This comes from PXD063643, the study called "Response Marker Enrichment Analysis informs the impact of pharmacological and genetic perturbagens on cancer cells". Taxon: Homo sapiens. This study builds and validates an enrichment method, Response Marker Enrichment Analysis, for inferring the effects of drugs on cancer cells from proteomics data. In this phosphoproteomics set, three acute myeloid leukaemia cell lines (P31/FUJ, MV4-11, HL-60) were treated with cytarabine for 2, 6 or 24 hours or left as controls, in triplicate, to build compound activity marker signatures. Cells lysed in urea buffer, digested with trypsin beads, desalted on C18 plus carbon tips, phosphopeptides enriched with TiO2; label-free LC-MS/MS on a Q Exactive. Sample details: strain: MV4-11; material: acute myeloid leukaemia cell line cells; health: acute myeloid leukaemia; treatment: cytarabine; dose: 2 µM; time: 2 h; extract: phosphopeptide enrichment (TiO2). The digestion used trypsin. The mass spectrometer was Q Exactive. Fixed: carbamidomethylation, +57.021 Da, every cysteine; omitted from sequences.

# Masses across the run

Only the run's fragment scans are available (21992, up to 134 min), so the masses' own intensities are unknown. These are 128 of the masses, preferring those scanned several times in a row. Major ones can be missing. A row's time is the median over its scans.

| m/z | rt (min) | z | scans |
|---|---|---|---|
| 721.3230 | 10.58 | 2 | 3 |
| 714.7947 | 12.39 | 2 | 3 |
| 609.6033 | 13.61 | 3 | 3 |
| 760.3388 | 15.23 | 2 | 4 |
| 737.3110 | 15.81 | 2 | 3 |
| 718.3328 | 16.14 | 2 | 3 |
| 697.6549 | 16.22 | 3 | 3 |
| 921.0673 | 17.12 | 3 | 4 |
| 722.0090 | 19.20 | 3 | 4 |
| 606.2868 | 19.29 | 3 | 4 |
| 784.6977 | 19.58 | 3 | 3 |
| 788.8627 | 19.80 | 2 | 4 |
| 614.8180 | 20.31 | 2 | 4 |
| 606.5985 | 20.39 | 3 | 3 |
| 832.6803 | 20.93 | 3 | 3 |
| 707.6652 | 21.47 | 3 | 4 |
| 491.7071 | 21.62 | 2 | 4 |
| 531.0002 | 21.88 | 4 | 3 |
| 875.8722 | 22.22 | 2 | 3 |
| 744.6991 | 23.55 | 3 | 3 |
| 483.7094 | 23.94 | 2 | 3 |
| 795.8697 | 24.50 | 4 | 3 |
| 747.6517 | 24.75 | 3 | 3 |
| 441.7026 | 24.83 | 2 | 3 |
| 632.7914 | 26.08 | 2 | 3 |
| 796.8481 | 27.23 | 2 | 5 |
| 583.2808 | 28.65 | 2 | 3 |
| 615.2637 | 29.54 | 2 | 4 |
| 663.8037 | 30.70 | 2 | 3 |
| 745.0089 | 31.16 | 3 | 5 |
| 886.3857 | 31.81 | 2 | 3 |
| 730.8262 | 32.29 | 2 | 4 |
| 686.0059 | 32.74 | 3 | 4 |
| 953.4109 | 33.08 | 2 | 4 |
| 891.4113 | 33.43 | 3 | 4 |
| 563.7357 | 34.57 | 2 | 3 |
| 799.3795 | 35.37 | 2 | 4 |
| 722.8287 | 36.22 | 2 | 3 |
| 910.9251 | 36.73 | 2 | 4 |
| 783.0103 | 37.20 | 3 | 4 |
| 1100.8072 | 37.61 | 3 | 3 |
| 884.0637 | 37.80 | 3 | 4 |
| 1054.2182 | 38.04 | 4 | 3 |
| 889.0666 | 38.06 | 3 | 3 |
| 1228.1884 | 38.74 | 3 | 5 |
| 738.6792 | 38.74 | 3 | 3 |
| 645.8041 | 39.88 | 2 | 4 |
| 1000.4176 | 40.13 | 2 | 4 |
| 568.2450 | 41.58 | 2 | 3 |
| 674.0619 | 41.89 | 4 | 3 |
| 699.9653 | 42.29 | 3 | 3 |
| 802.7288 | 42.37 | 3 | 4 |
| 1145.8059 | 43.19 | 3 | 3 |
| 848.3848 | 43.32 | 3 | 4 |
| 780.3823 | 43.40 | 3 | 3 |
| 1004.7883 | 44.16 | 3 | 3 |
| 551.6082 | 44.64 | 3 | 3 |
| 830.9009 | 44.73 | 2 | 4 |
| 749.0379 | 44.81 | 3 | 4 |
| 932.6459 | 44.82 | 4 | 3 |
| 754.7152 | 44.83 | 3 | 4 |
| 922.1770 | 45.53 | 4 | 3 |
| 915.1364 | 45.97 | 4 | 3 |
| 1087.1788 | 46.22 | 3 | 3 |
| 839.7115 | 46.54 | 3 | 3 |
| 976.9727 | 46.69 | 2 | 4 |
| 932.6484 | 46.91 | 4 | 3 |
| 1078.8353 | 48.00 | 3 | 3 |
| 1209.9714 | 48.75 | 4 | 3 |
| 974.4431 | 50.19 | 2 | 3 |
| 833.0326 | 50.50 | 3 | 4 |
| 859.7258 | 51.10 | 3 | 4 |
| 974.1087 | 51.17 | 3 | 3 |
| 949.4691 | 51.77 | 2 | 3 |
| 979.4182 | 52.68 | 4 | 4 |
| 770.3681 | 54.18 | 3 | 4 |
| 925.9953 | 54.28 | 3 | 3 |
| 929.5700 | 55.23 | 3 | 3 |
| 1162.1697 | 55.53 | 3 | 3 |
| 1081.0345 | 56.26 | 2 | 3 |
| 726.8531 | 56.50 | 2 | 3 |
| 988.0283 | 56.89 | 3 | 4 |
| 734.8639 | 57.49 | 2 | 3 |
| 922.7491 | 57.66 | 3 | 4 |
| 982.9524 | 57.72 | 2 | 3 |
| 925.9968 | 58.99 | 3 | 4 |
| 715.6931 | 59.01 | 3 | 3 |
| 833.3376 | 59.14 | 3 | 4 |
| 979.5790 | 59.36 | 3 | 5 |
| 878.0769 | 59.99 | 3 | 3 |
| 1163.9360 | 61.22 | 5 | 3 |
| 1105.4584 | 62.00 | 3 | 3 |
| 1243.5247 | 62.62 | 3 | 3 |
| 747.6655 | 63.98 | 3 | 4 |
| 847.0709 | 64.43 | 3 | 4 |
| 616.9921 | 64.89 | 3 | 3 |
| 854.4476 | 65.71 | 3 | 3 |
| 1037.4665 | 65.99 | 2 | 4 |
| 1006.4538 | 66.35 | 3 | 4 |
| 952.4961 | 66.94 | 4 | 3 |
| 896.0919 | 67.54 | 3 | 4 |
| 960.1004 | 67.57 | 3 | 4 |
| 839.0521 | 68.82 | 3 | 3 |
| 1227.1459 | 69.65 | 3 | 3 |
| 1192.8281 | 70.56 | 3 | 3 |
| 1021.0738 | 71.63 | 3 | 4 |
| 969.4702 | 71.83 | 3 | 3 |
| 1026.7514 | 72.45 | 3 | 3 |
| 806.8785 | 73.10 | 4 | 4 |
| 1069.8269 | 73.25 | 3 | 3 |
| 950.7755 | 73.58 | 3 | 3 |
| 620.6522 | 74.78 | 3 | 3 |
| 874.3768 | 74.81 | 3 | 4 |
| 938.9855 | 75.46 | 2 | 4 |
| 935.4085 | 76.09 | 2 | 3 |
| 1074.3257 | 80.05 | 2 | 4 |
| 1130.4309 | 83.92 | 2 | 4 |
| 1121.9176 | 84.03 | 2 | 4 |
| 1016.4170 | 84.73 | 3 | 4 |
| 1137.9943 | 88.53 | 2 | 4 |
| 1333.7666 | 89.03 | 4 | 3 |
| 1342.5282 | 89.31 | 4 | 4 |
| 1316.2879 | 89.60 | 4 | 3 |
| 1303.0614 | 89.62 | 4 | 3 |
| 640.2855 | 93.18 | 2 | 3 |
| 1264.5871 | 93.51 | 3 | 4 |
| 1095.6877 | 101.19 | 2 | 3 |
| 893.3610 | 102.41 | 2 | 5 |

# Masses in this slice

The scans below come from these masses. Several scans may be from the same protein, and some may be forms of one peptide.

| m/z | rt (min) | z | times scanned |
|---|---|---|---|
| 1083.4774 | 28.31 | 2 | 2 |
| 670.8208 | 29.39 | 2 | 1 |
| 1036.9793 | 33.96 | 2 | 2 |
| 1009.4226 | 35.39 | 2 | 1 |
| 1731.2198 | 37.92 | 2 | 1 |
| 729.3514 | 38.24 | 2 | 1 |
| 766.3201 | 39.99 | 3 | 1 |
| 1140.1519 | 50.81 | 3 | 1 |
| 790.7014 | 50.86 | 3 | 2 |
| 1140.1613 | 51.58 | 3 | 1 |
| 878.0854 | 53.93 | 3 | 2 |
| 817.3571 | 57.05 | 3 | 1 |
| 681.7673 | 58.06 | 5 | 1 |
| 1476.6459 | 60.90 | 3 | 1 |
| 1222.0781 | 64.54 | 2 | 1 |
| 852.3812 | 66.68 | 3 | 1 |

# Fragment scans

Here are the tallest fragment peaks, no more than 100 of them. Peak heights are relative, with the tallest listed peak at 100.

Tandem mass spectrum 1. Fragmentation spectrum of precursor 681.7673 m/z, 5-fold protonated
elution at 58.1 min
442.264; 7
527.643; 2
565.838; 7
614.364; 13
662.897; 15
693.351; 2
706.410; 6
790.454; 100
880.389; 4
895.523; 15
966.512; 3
What each peak is: 565.838 [y10++]; 614.364 [y11++ +P]; 662.897 [y12++ +P]; 442.264 [y12+++]; 706.410 [y13++ +S]; 790.454 [y15++ +PA]; 895.523 [y17++ +PI]; 966.512 [b9]
What it could be:
* ILEGPQQSLSGS(ph)PLQPIPASPPPQIPPGLRPR [40%]
* ILEGPQQSLS(ph)GSPLQPIPASPPPQIPPGLRPR [10%]
* ILEGPQQS(ph)LSGSPLQPIPASPPPQIPPGLRPR [10%]
These differ only in where the modification sits.
From: DNA-directed RNA polymerase I subunit RPA34 (POLR1G, O15446), if the peptide is right

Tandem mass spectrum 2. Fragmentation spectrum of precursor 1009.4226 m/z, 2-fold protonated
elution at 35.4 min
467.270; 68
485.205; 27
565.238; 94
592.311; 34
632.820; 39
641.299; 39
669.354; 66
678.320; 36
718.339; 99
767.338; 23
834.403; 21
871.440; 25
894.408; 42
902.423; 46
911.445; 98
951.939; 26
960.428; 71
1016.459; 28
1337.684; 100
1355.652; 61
What each peak is: 565.238 [y5]; 678.320 [y6 +L]; 902.423 [y8 +SH]; 1016.459 [y9 +N]; 767.338 [y14++]; 485.205 [b5]; 467.270 [y5-H3PO4]; 641.299 [y12-H3PO4++]; 718.339 [y14-H3PO4++]; 1355.652 [b14-H3PO4]; 960.428 [precursor-H3PO4++]
What it could be:
* (pyro)-QNTASPGS(ph)PVNSHLPGS(ph)PK [85%]
From: PH and SEC7 domain-containing protein 4 (PSD4, Q8NDX1)

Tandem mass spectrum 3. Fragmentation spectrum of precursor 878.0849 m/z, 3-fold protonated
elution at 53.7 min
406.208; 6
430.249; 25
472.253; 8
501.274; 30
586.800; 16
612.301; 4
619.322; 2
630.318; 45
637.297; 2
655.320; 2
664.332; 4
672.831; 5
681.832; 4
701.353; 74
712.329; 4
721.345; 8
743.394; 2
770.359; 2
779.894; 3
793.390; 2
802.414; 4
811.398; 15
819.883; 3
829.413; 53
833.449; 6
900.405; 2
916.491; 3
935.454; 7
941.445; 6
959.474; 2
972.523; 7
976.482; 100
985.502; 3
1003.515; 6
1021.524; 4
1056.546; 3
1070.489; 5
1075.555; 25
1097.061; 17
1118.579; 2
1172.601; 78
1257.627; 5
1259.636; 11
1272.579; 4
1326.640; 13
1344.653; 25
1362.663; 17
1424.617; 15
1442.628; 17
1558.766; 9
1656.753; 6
What each peak is: 501.274 [y5]; 630.318 [y6 +E]; 701.353 [y7 +A]; 829.413 [y8 +Q]; 976.482 [y9 +F]; 1075.555 [y10 +V]; 1172.601 [y11 +P]; 586.800 [y11++]; 1259.636 [y12 +S]; 935.454 [y18++]; 1097.061 [y21++ +PLI]; 900.405 [b8]; 1070.489 [b10 +GL]; 1272.579 [b12 +SD]; 1656.753 [b16]; 612.301 [y6-H2O]; 811.398 [y8-H2O]; 406.208 [y8-H2O++]; 802.414 [b8-H3PO4]; 972.523 [b10-H3PO4]; 1362.663 [b14-H3PO4]; 1442.628 [b14-H2O]; 681.832 [b14-H3PO4++]; 1558.766 [b16-H3PO4]; 779.894 [b16-H3PO4++]; 819.883 [b16-H2O++]; 472.253 [int(PVFQ)]
What it could be:
* S(ph)NSAPLIHGLSDTSPVFQAEAPSAR [60%]
* SNS(ph)APLIHGLSDTSPVFQAEAPSAR [40%]
These differ only in where the modification sits.
From: PPP2R1A-PPP2R2A-interacting phosphatase regulator 1 (PABIR1, Q96E09)

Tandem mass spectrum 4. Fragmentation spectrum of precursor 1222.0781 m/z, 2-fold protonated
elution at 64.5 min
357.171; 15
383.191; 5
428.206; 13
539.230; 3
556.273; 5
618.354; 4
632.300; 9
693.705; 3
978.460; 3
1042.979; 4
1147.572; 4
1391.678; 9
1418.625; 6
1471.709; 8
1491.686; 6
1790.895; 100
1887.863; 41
What each peak is: 1418.625 [y12]; 1887.863 [y17]; 357.171 [b3 +LNE]; 428.206 [b4 +A]; 556.273 [b5 +Q]; 1391.678 [y13-H3PO4]
What it could be:
* LNEAQPSTIATSMRDSLIDSLT(ph) [35%]
* LNEAQPSTIATSMRDS(ph)LIDSLT [5%]
* LNEAQPSTIATS(ph)MRDSLIDSLT [5%]
* LNEAQPSTIATSMRDSLIDS(ph)LT [5%]
These differ only in where the modification sits.
From: Eukaryotic translation initiation factor 6 (EIF6, P56537), if the peptide is right

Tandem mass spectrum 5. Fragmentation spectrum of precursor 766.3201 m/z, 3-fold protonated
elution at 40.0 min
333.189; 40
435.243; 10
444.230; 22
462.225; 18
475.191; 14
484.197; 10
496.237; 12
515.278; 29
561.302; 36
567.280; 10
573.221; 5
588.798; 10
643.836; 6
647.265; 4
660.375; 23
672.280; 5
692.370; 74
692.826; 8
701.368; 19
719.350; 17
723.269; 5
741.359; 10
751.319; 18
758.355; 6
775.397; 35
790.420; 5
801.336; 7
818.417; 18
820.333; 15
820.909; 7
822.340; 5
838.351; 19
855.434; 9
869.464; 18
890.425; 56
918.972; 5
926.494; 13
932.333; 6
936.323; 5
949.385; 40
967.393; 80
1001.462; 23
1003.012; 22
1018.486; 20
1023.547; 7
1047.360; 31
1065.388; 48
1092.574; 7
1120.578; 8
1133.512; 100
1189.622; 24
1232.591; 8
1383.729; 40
What each peak is: 333.189 [y2 +WK]; 561.302 [y4 +VE]; 660.375 [y5 +V]; 775.397 [y6 +D]; 890.425 [y7 +D]; 1018.486 [y8 +Q]; 1133.512 [y9 +D]; 1232.591 [y10 +V]; 496.237 [b4]; 567.280 [b5 +A]; 936.323 [b8 +S(ph)DS]; 1065.388 [b9 +E]; 444.230 [y3-H2O]; 1001.462 [y8-NH3]; 949.385 [y16-H2O++]; 751.319 [b7-H3PO4]; 838.351 [b8-H3PO4]; 967.393 [b9-H3PO4]; 1047.360 [b9-H2O]; 484.197 [b9-H3PO4++]
What it could be:
* LMHNAS(ph)DSEVDQDDVVEWK [98%]
From: Activity-dependent neuroprotector homeobox protein (ADNP, Q9H2P0)

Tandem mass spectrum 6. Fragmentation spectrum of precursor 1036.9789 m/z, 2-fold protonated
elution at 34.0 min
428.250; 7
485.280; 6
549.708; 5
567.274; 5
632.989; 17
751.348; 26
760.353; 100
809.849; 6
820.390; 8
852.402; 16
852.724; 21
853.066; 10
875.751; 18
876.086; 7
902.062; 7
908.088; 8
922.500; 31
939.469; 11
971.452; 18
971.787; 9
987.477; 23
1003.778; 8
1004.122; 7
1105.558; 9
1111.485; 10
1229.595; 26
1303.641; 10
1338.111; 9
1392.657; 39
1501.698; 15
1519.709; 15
What each peak is: 428.250 [y4]; 485.280 [y5 +G]; 922.500 [y10]; 852.402 [y18-H3PO4++]
What it could be:
* ALSGTS(ph)PDDVQPGPSVGPPSK [45%]
* ALSGT(ph)SPDDVQPGPSVGPPSK [10%]
These differ only in where the modification sits.
From: Nitric oxide synthase-interacting protein (NOSIP, Q9Y314), if the peptide is right

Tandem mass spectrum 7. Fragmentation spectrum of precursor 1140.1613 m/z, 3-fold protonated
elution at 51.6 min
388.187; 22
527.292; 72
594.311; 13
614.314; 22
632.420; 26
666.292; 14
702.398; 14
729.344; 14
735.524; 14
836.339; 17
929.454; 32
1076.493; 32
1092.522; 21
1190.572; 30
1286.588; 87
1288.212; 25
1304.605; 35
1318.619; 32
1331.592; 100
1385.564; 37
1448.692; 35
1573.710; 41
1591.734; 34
What each peak is: 527.292 [y5]; 614.314 [y6 +S]; 729.344 [y7 +D]; 929.454 [y9 +SL]; 1092.522 [y10 +Y]; 1304.605 [y12 +PD]; 1076.493 [b10]; 1318.619 [b12 +LE]; 1591.734 [b15 +EGS]; 1286.588 [y12-H2O]; 1573.710 [b15-H2O]
What it could be:
* KALSEEMADTLEEGSASPTS(ph)PDYSLDSPGPEK [50%]
* KALSEEMADTLEEGSAS(ph)PTSPDYSLDSPGPEK [25%]
* KALSEEMADTLEEGSASPT(ph)SPDYSLDSPGPEK [5%]
* KALSEEMADTLEEGS(ph)ASPTSPDYSLDSPGPEK [5%]
These differ only in where the modification sits.
From: SAM and SH3 domain-containing protein 3 (SASH3, O75995)

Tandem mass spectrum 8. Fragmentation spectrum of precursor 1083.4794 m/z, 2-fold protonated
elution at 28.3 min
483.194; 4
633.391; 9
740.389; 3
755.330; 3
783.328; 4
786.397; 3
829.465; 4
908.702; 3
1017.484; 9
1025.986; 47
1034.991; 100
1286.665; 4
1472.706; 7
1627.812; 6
What each peak is: 483.194 [b6]; 783.328 [b8 +NW]
What it could be:
* GGSGSHNWGTVKDELTES(ph)PK [40%]
* GGSGSHNWGT(ph)VKDELTESPK [10%]
* GGSGSHNWGTVKDELT(ph)ESPK [5%]
These differ only in where the modification sits.
From: SERPINE1 mRNA-binding protein 1 (SERBP1, Q8NC51), if the peptide is right

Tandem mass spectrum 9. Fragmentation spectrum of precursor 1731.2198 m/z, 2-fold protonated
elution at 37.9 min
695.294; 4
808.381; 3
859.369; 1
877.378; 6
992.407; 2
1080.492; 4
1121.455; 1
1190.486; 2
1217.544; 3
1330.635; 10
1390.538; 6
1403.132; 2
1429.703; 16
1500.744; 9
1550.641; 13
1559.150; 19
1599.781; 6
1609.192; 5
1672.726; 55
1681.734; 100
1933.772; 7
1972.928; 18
What each peak is: 877.378 [y7]; 992.407 [y8 +D]; 1121.455 [y9 +E]; 695.294 [b7]; 808.381 [b8 +I]; 1080.492 [b11 +SGQ]; 1217.544 [b12 +H]; 1330.635 [b13 +L]; 1429.703 [b14 +V]; 1500.744 [b15 +A]; 1972.928 [b19]; 1550.641 [b28++]; 859.369 [y7-H2O]; 1190.486 [y10-H3PO4]; 1390.538 [y12-H3PO4]; 1933.772 [y17-H3PO4]; 1403.132 [y25-H3PO4++]; 1559.150 [b29-H3PO4++]; 1681.734 [precursor-H3PO4++]
What it could be:
* CGSGPVHISGQHLVAVEEDAES(ph)EDEEEEDVK selected as M+1 [99%]
From: Nucleophosmin (NPM1, P06748)

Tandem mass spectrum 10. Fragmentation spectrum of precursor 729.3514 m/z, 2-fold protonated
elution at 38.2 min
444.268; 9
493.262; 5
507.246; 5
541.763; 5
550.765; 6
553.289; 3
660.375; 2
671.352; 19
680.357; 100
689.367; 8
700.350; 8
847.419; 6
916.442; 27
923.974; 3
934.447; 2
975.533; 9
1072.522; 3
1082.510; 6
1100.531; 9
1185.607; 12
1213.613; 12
What each peak is: 553.289 [b5]; 700.350 [b6 +F]; 847.419 [b7 +F]; 934.447 [b8 +S]; 660.375 [y6-H3PO4]; 975.533 [y9-H3PO4]; 916.442 [b8-H2O]; 507.246 [b9-H2O++]; 1100.531 [b10-H3PO4]; 550.765 [b10-H3PO4++]; 1213.613 [b11-H3PO4]; 680.357 [precursor-H3PO4++]
What it could be:
* NNRPAFFSPS(ph)LK [70%]
* NNRPAFFS(ph)PSLK [30%]
These differ only in where the modification sits.
From: Uncharacterized protein KIAA0930 (KIAA0930, Q6ICG6)

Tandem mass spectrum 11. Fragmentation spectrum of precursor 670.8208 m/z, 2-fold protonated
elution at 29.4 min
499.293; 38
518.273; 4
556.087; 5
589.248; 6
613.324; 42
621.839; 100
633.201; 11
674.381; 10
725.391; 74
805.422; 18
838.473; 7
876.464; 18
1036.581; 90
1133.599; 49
What each peak is: 499.293 [y5]; 725.391 [y7 +PE]; 838.473 [y8 +L]; 1036.581 [y10 +PT]; 518.273 [b5-H3PO4]; 621.839 [precursor-H3PO4++]
What it could be:
* HS(ph)PTLPEPGGLR [90%]
From: RNA-binding protein MEX3D (MEX3D, Q86XN8)

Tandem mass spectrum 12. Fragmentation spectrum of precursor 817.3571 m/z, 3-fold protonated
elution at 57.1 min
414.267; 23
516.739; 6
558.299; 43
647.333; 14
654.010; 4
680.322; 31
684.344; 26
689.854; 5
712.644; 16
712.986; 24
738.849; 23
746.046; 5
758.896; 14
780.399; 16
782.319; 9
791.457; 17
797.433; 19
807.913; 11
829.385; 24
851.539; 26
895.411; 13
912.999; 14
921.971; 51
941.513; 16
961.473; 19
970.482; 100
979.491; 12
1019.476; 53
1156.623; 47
What each peak is: 558.299 [y5]; 782.319 [y7 +GS(ph)]; 895.411 [y8 +L]; 516.739 [y9++ +H]; 712.644 [y19+++]; 684.344 [y7-H3PO4]; 797.433 [y8-H3PO4]; 829.385 [y16-H3PO4++]; 1019.476 [y19-H3PO4++]
What it could be:
* QDAPPWGS(ph)GVELTHLGS(ph)PSAQR [70%]
* QDAPPWGSGVELT(ph)HLGS(ph)PSAQR [20%]
These differ only in where the modification sits.
From: PH and SEC7 domain-containing protein 4 (PSD4, Q8NDX1)

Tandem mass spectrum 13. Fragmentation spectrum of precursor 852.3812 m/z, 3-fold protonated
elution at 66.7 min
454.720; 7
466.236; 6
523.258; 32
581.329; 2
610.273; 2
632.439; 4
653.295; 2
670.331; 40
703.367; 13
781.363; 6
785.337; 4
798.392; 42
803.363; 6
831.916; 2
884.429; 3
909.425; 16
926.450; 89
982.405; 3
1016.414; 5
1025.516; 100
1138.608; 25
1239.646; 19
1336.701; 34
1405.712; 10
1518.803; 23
What each peak is: 466.236 [y3 +YQR]; 523.258 [y4 +G]; 670.331 [y5 +F]; 798.392 [y6 +Q]; 926.450 [y7 +Q]; 1025.516 [y8 +V]; 1138.608 [y9 +I]; 1239.646 [y10 +T]; 1336.701 [y11 +P]; 653.295 [y5-NH3]; 781.363 [y6-NH3]; 909.425 [y7-NH3]; 1405.712 [y12-H3PO4]; 703.367 [y12-H3PO4++]; 1518.803 [y13-H3PO4]
What it could be:
* DAVFDGSSCIS(ph)PTIVQQFGYQR [98%]
From: RAF proto-oncogene serine/threonine-protein kinase (RAF1, P04049)

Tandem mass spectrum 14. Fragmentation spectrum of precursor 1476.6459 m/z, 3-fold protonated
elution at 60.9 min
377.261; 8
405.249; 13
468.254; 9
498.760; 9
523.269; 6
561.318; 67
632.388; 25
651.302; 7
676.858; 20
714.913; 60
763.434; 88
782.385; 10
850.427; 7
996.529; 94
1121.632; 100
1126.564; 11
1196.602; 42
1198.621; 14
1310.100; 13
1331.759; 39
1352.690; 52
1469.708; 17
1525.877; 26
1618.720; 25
What each peak is: 996.529 [y10]; 498.760 [y10++]; 1196.602 [y12 +AE]; 1352.690 [y14 +GV]; 676.858 [y14++]; 850.427 [y17++ +MTD]; 782.385 [int(PQIEWQ)]
What it could be:
* LSNPQIEWQNSTIDS(ph)EDGEQFDNMTDGVAEPMHGSLAGVK selected as M+1 [20%]
* LSNPQIEWQNS(ph)TIDSEDGEQFDNMTDGVAEPMHGSLAGVK selected as M+1 [15%]
* LS(ph)NPQIEWQNSTIDSEDGEQFDNMTDGVAEPMHGSLAGVK selected as M+1 [10%]
* LSNPQIEWQNST(ph)IDSEDGEQFDNMTDGVAEPMHGSLAGVK selected as M+1 [10%]
These differ only in where the modification sits.
From: Activity-dependent neuroprotector homeobox protein (ADNP, Q9H2P0), if the peptide is right

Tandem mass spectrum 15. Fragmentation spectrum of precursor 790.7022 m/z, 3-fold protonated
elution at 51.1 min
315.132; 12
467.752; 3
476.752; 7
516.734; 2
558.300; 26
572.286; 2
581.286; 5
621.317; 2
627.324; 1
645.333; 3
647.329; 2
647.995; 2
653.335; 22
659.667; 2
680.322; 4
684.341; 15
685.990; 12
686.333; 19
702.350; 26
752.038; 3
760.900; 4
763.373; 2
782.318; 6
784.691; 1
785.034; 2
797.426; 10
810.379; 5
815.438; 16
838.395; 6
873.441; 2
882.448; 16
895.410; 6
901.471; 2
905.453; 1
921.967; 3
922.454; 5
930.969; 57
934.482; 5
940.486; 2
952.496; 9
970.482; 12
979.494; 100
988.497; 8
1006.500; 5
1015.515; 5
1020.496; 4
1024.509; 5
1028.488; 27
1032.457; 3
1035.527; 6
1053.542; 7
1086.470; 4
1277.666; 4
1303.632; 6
What each peak is: 558.300 [y5]; 782.318 [y7 +GS(ph)]; 895.410 [y8 +L]; 1032.457 [y9 +H]; 516.734 [y9++]; 838.395 [y16++]; 1028.488 [y19++ +PPW]; 685.990 [y19+++]; 315.132 [b3 +QDA]; 627.324 [y6-H3PO4]; 684.341 [y7-H3PO4]; 797.426 [y8-H3PO4]; 934.482 [y9-H3PO4]; 467.752 [y9-H3PO4++]; 1035.527 [y10-H3PO4]; 1277.666 [y12-H3PO4]; 760.900 [y15-H3PO4++]; 882.448 [y17-H3PO4++]; 930.969 [y18-H3PO4++]; 979.494 [y19-H3PO4++]; 784.691 [precursor-H2O+++]; 785.034 [precursor-NH3+++]
What it could be:
* QDAPPWGSGVELTHLGS(ph)PSAQR [80%]
* QDAPPWGS(ph)GVELTHLGSPSAQR [15%]
These differ only in where the modification sits.
From: PH and SEC7 domain-containing protein 4 (PSD4, Q8NDX1)

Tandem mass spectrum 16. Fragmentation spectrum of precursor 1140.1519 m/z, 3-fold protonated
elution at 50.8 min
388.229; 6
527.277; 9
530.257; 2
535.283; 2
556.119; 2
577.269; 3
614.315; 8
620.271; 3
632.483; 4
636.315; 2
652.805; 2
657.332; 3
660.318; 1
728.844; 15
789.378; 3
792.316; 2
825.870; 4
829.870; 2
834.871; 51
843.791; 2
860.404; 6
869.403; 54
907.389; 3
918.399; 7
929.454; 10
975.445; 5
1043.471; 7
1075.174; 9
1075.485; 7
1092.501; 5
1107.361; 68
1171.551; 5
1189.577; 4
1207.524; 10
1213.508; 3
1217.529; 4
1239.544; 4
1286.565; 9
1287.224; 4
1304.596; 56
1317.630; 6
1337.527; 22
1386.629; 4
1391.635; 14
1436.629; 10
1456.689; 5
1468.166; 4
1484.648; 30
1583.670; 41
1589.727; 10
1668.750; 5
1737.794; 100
What each peak is: 527.277 [y5]; 614.315 [y6 +S]; 929.454 [y9 +SLD]; 1092.501 [y10 +Y]; 1207.524 [y11 +D]; 1304.596 [y12 +P]; 652.805 [y12++]; 1391.635 [y13 +S]; 1589.727 [y15 +PT]; 789.378 [b7]; 860.404 [b8 +A]; 975.445 [b9 +D]; 1189.577 [b11 +TL]; 1075.485 [y10-NH3]; 1286.565 [y12-H2O]; 829.870 [y16-H3PO4++]; 1213.508 [y23-H2O++]; 1171.551 [b11-H2O]
What it could be:
* KALSEEMADTLEEGSAS(ph)PTSPDYSLDSPGPEK [85%]
From: SAM and SH3 domain-containing protein 3 (SASH3, O75995)

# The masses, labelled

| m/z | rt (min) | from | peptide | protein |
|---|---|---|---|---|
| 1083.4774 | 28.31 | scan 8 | GGSGSHNWGTVKDELTES(ph)PK (only a guess) | SERBP1, if the peptide is right |
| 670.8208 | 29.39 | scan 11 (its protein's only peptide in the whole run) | HS(ph)PTLPEPGGLR | MEX3D (rests on one peptide) |
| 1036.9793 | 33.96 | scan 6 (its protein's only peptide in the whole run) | ALSGTS(ph)PDDVQPGPSVGPPSK (only a guess) | NOSIP, if the peptide is right (rests on one peptide) |
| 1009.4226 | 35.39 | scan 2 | (pyro)-QNTASPGS(ph)PVNSHLPGS(ph)PK | PSD4 |
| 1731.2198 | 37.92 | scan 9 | CGSGPVHISGQHLVAVEEDAES(ph)EDEEEEDVK selected as M+1 | NPM1 |
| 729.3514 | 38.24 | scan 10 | NNRPAFFSPS(ph)LK (site uncertain) | KIAA0930 |
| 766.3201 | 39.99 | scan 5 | LMHNAS(ph)DSEVDQDDVVEWK | ADNP |
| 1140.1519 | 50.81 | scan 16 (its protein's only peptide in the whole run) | KALSEEMADTLEEGSAS(ph)PTSPDYSLDSPGPEK | SASH3 (rests on one peptide) |
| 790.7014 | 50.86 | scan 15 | QDAPPWGSGVELTHLGS(ph)PSAQR (site uncertain) | PSD4 |
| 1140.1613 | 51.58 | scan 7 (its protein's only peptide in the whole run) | KALSEEMADTLEEGSASPTS(ph)PDYSLDSPGPEK (site uncertain) | SASH3 (rests on one peptide) |
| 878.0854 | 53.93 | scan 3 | S(ph)NSAPLIHGLSDTSPVFQAEAPSAR (site uncertain) | PABIR1 |
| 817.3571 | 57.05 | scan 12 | QDAPPWGS(ph)GVELTHLGS(ph)PSAQR (site uncertain) | PSD4 |
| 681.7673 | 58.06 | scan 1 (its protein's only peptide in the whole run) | ILEGPQQSLSGS(ph)PLQPIPASPPPQIPPGLRPR (only a guess) | POLR1G, if the peptide is right (rests on one peptide) |
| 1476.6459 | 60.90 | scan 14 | LSNPQIEWQNSTIDS(ph)EDGEQFDNMTDGVAEPMHGSLAGVK selected as M+1 (only a guess) | ADNP, if the peptide is right |
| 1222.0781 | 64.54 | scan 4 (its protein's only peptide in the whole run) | LNEAQPSTIATSMRDSLIDSLT(ph) (only a guess) | EIF6, if the peptide is right (rests on one peptide) |
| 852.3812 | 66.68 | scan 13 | DAVFDGSSCIS(ph)PTIVQQFGYQR | RAF1 |

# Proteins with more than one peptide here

- Scans 2, 12 and 15: 2 peptides of PH and SEC7 domain-containing protein 4 (PSD4, Q8NDX1). These scans cover residues 102-123 and 127-145 of its 1056 residues.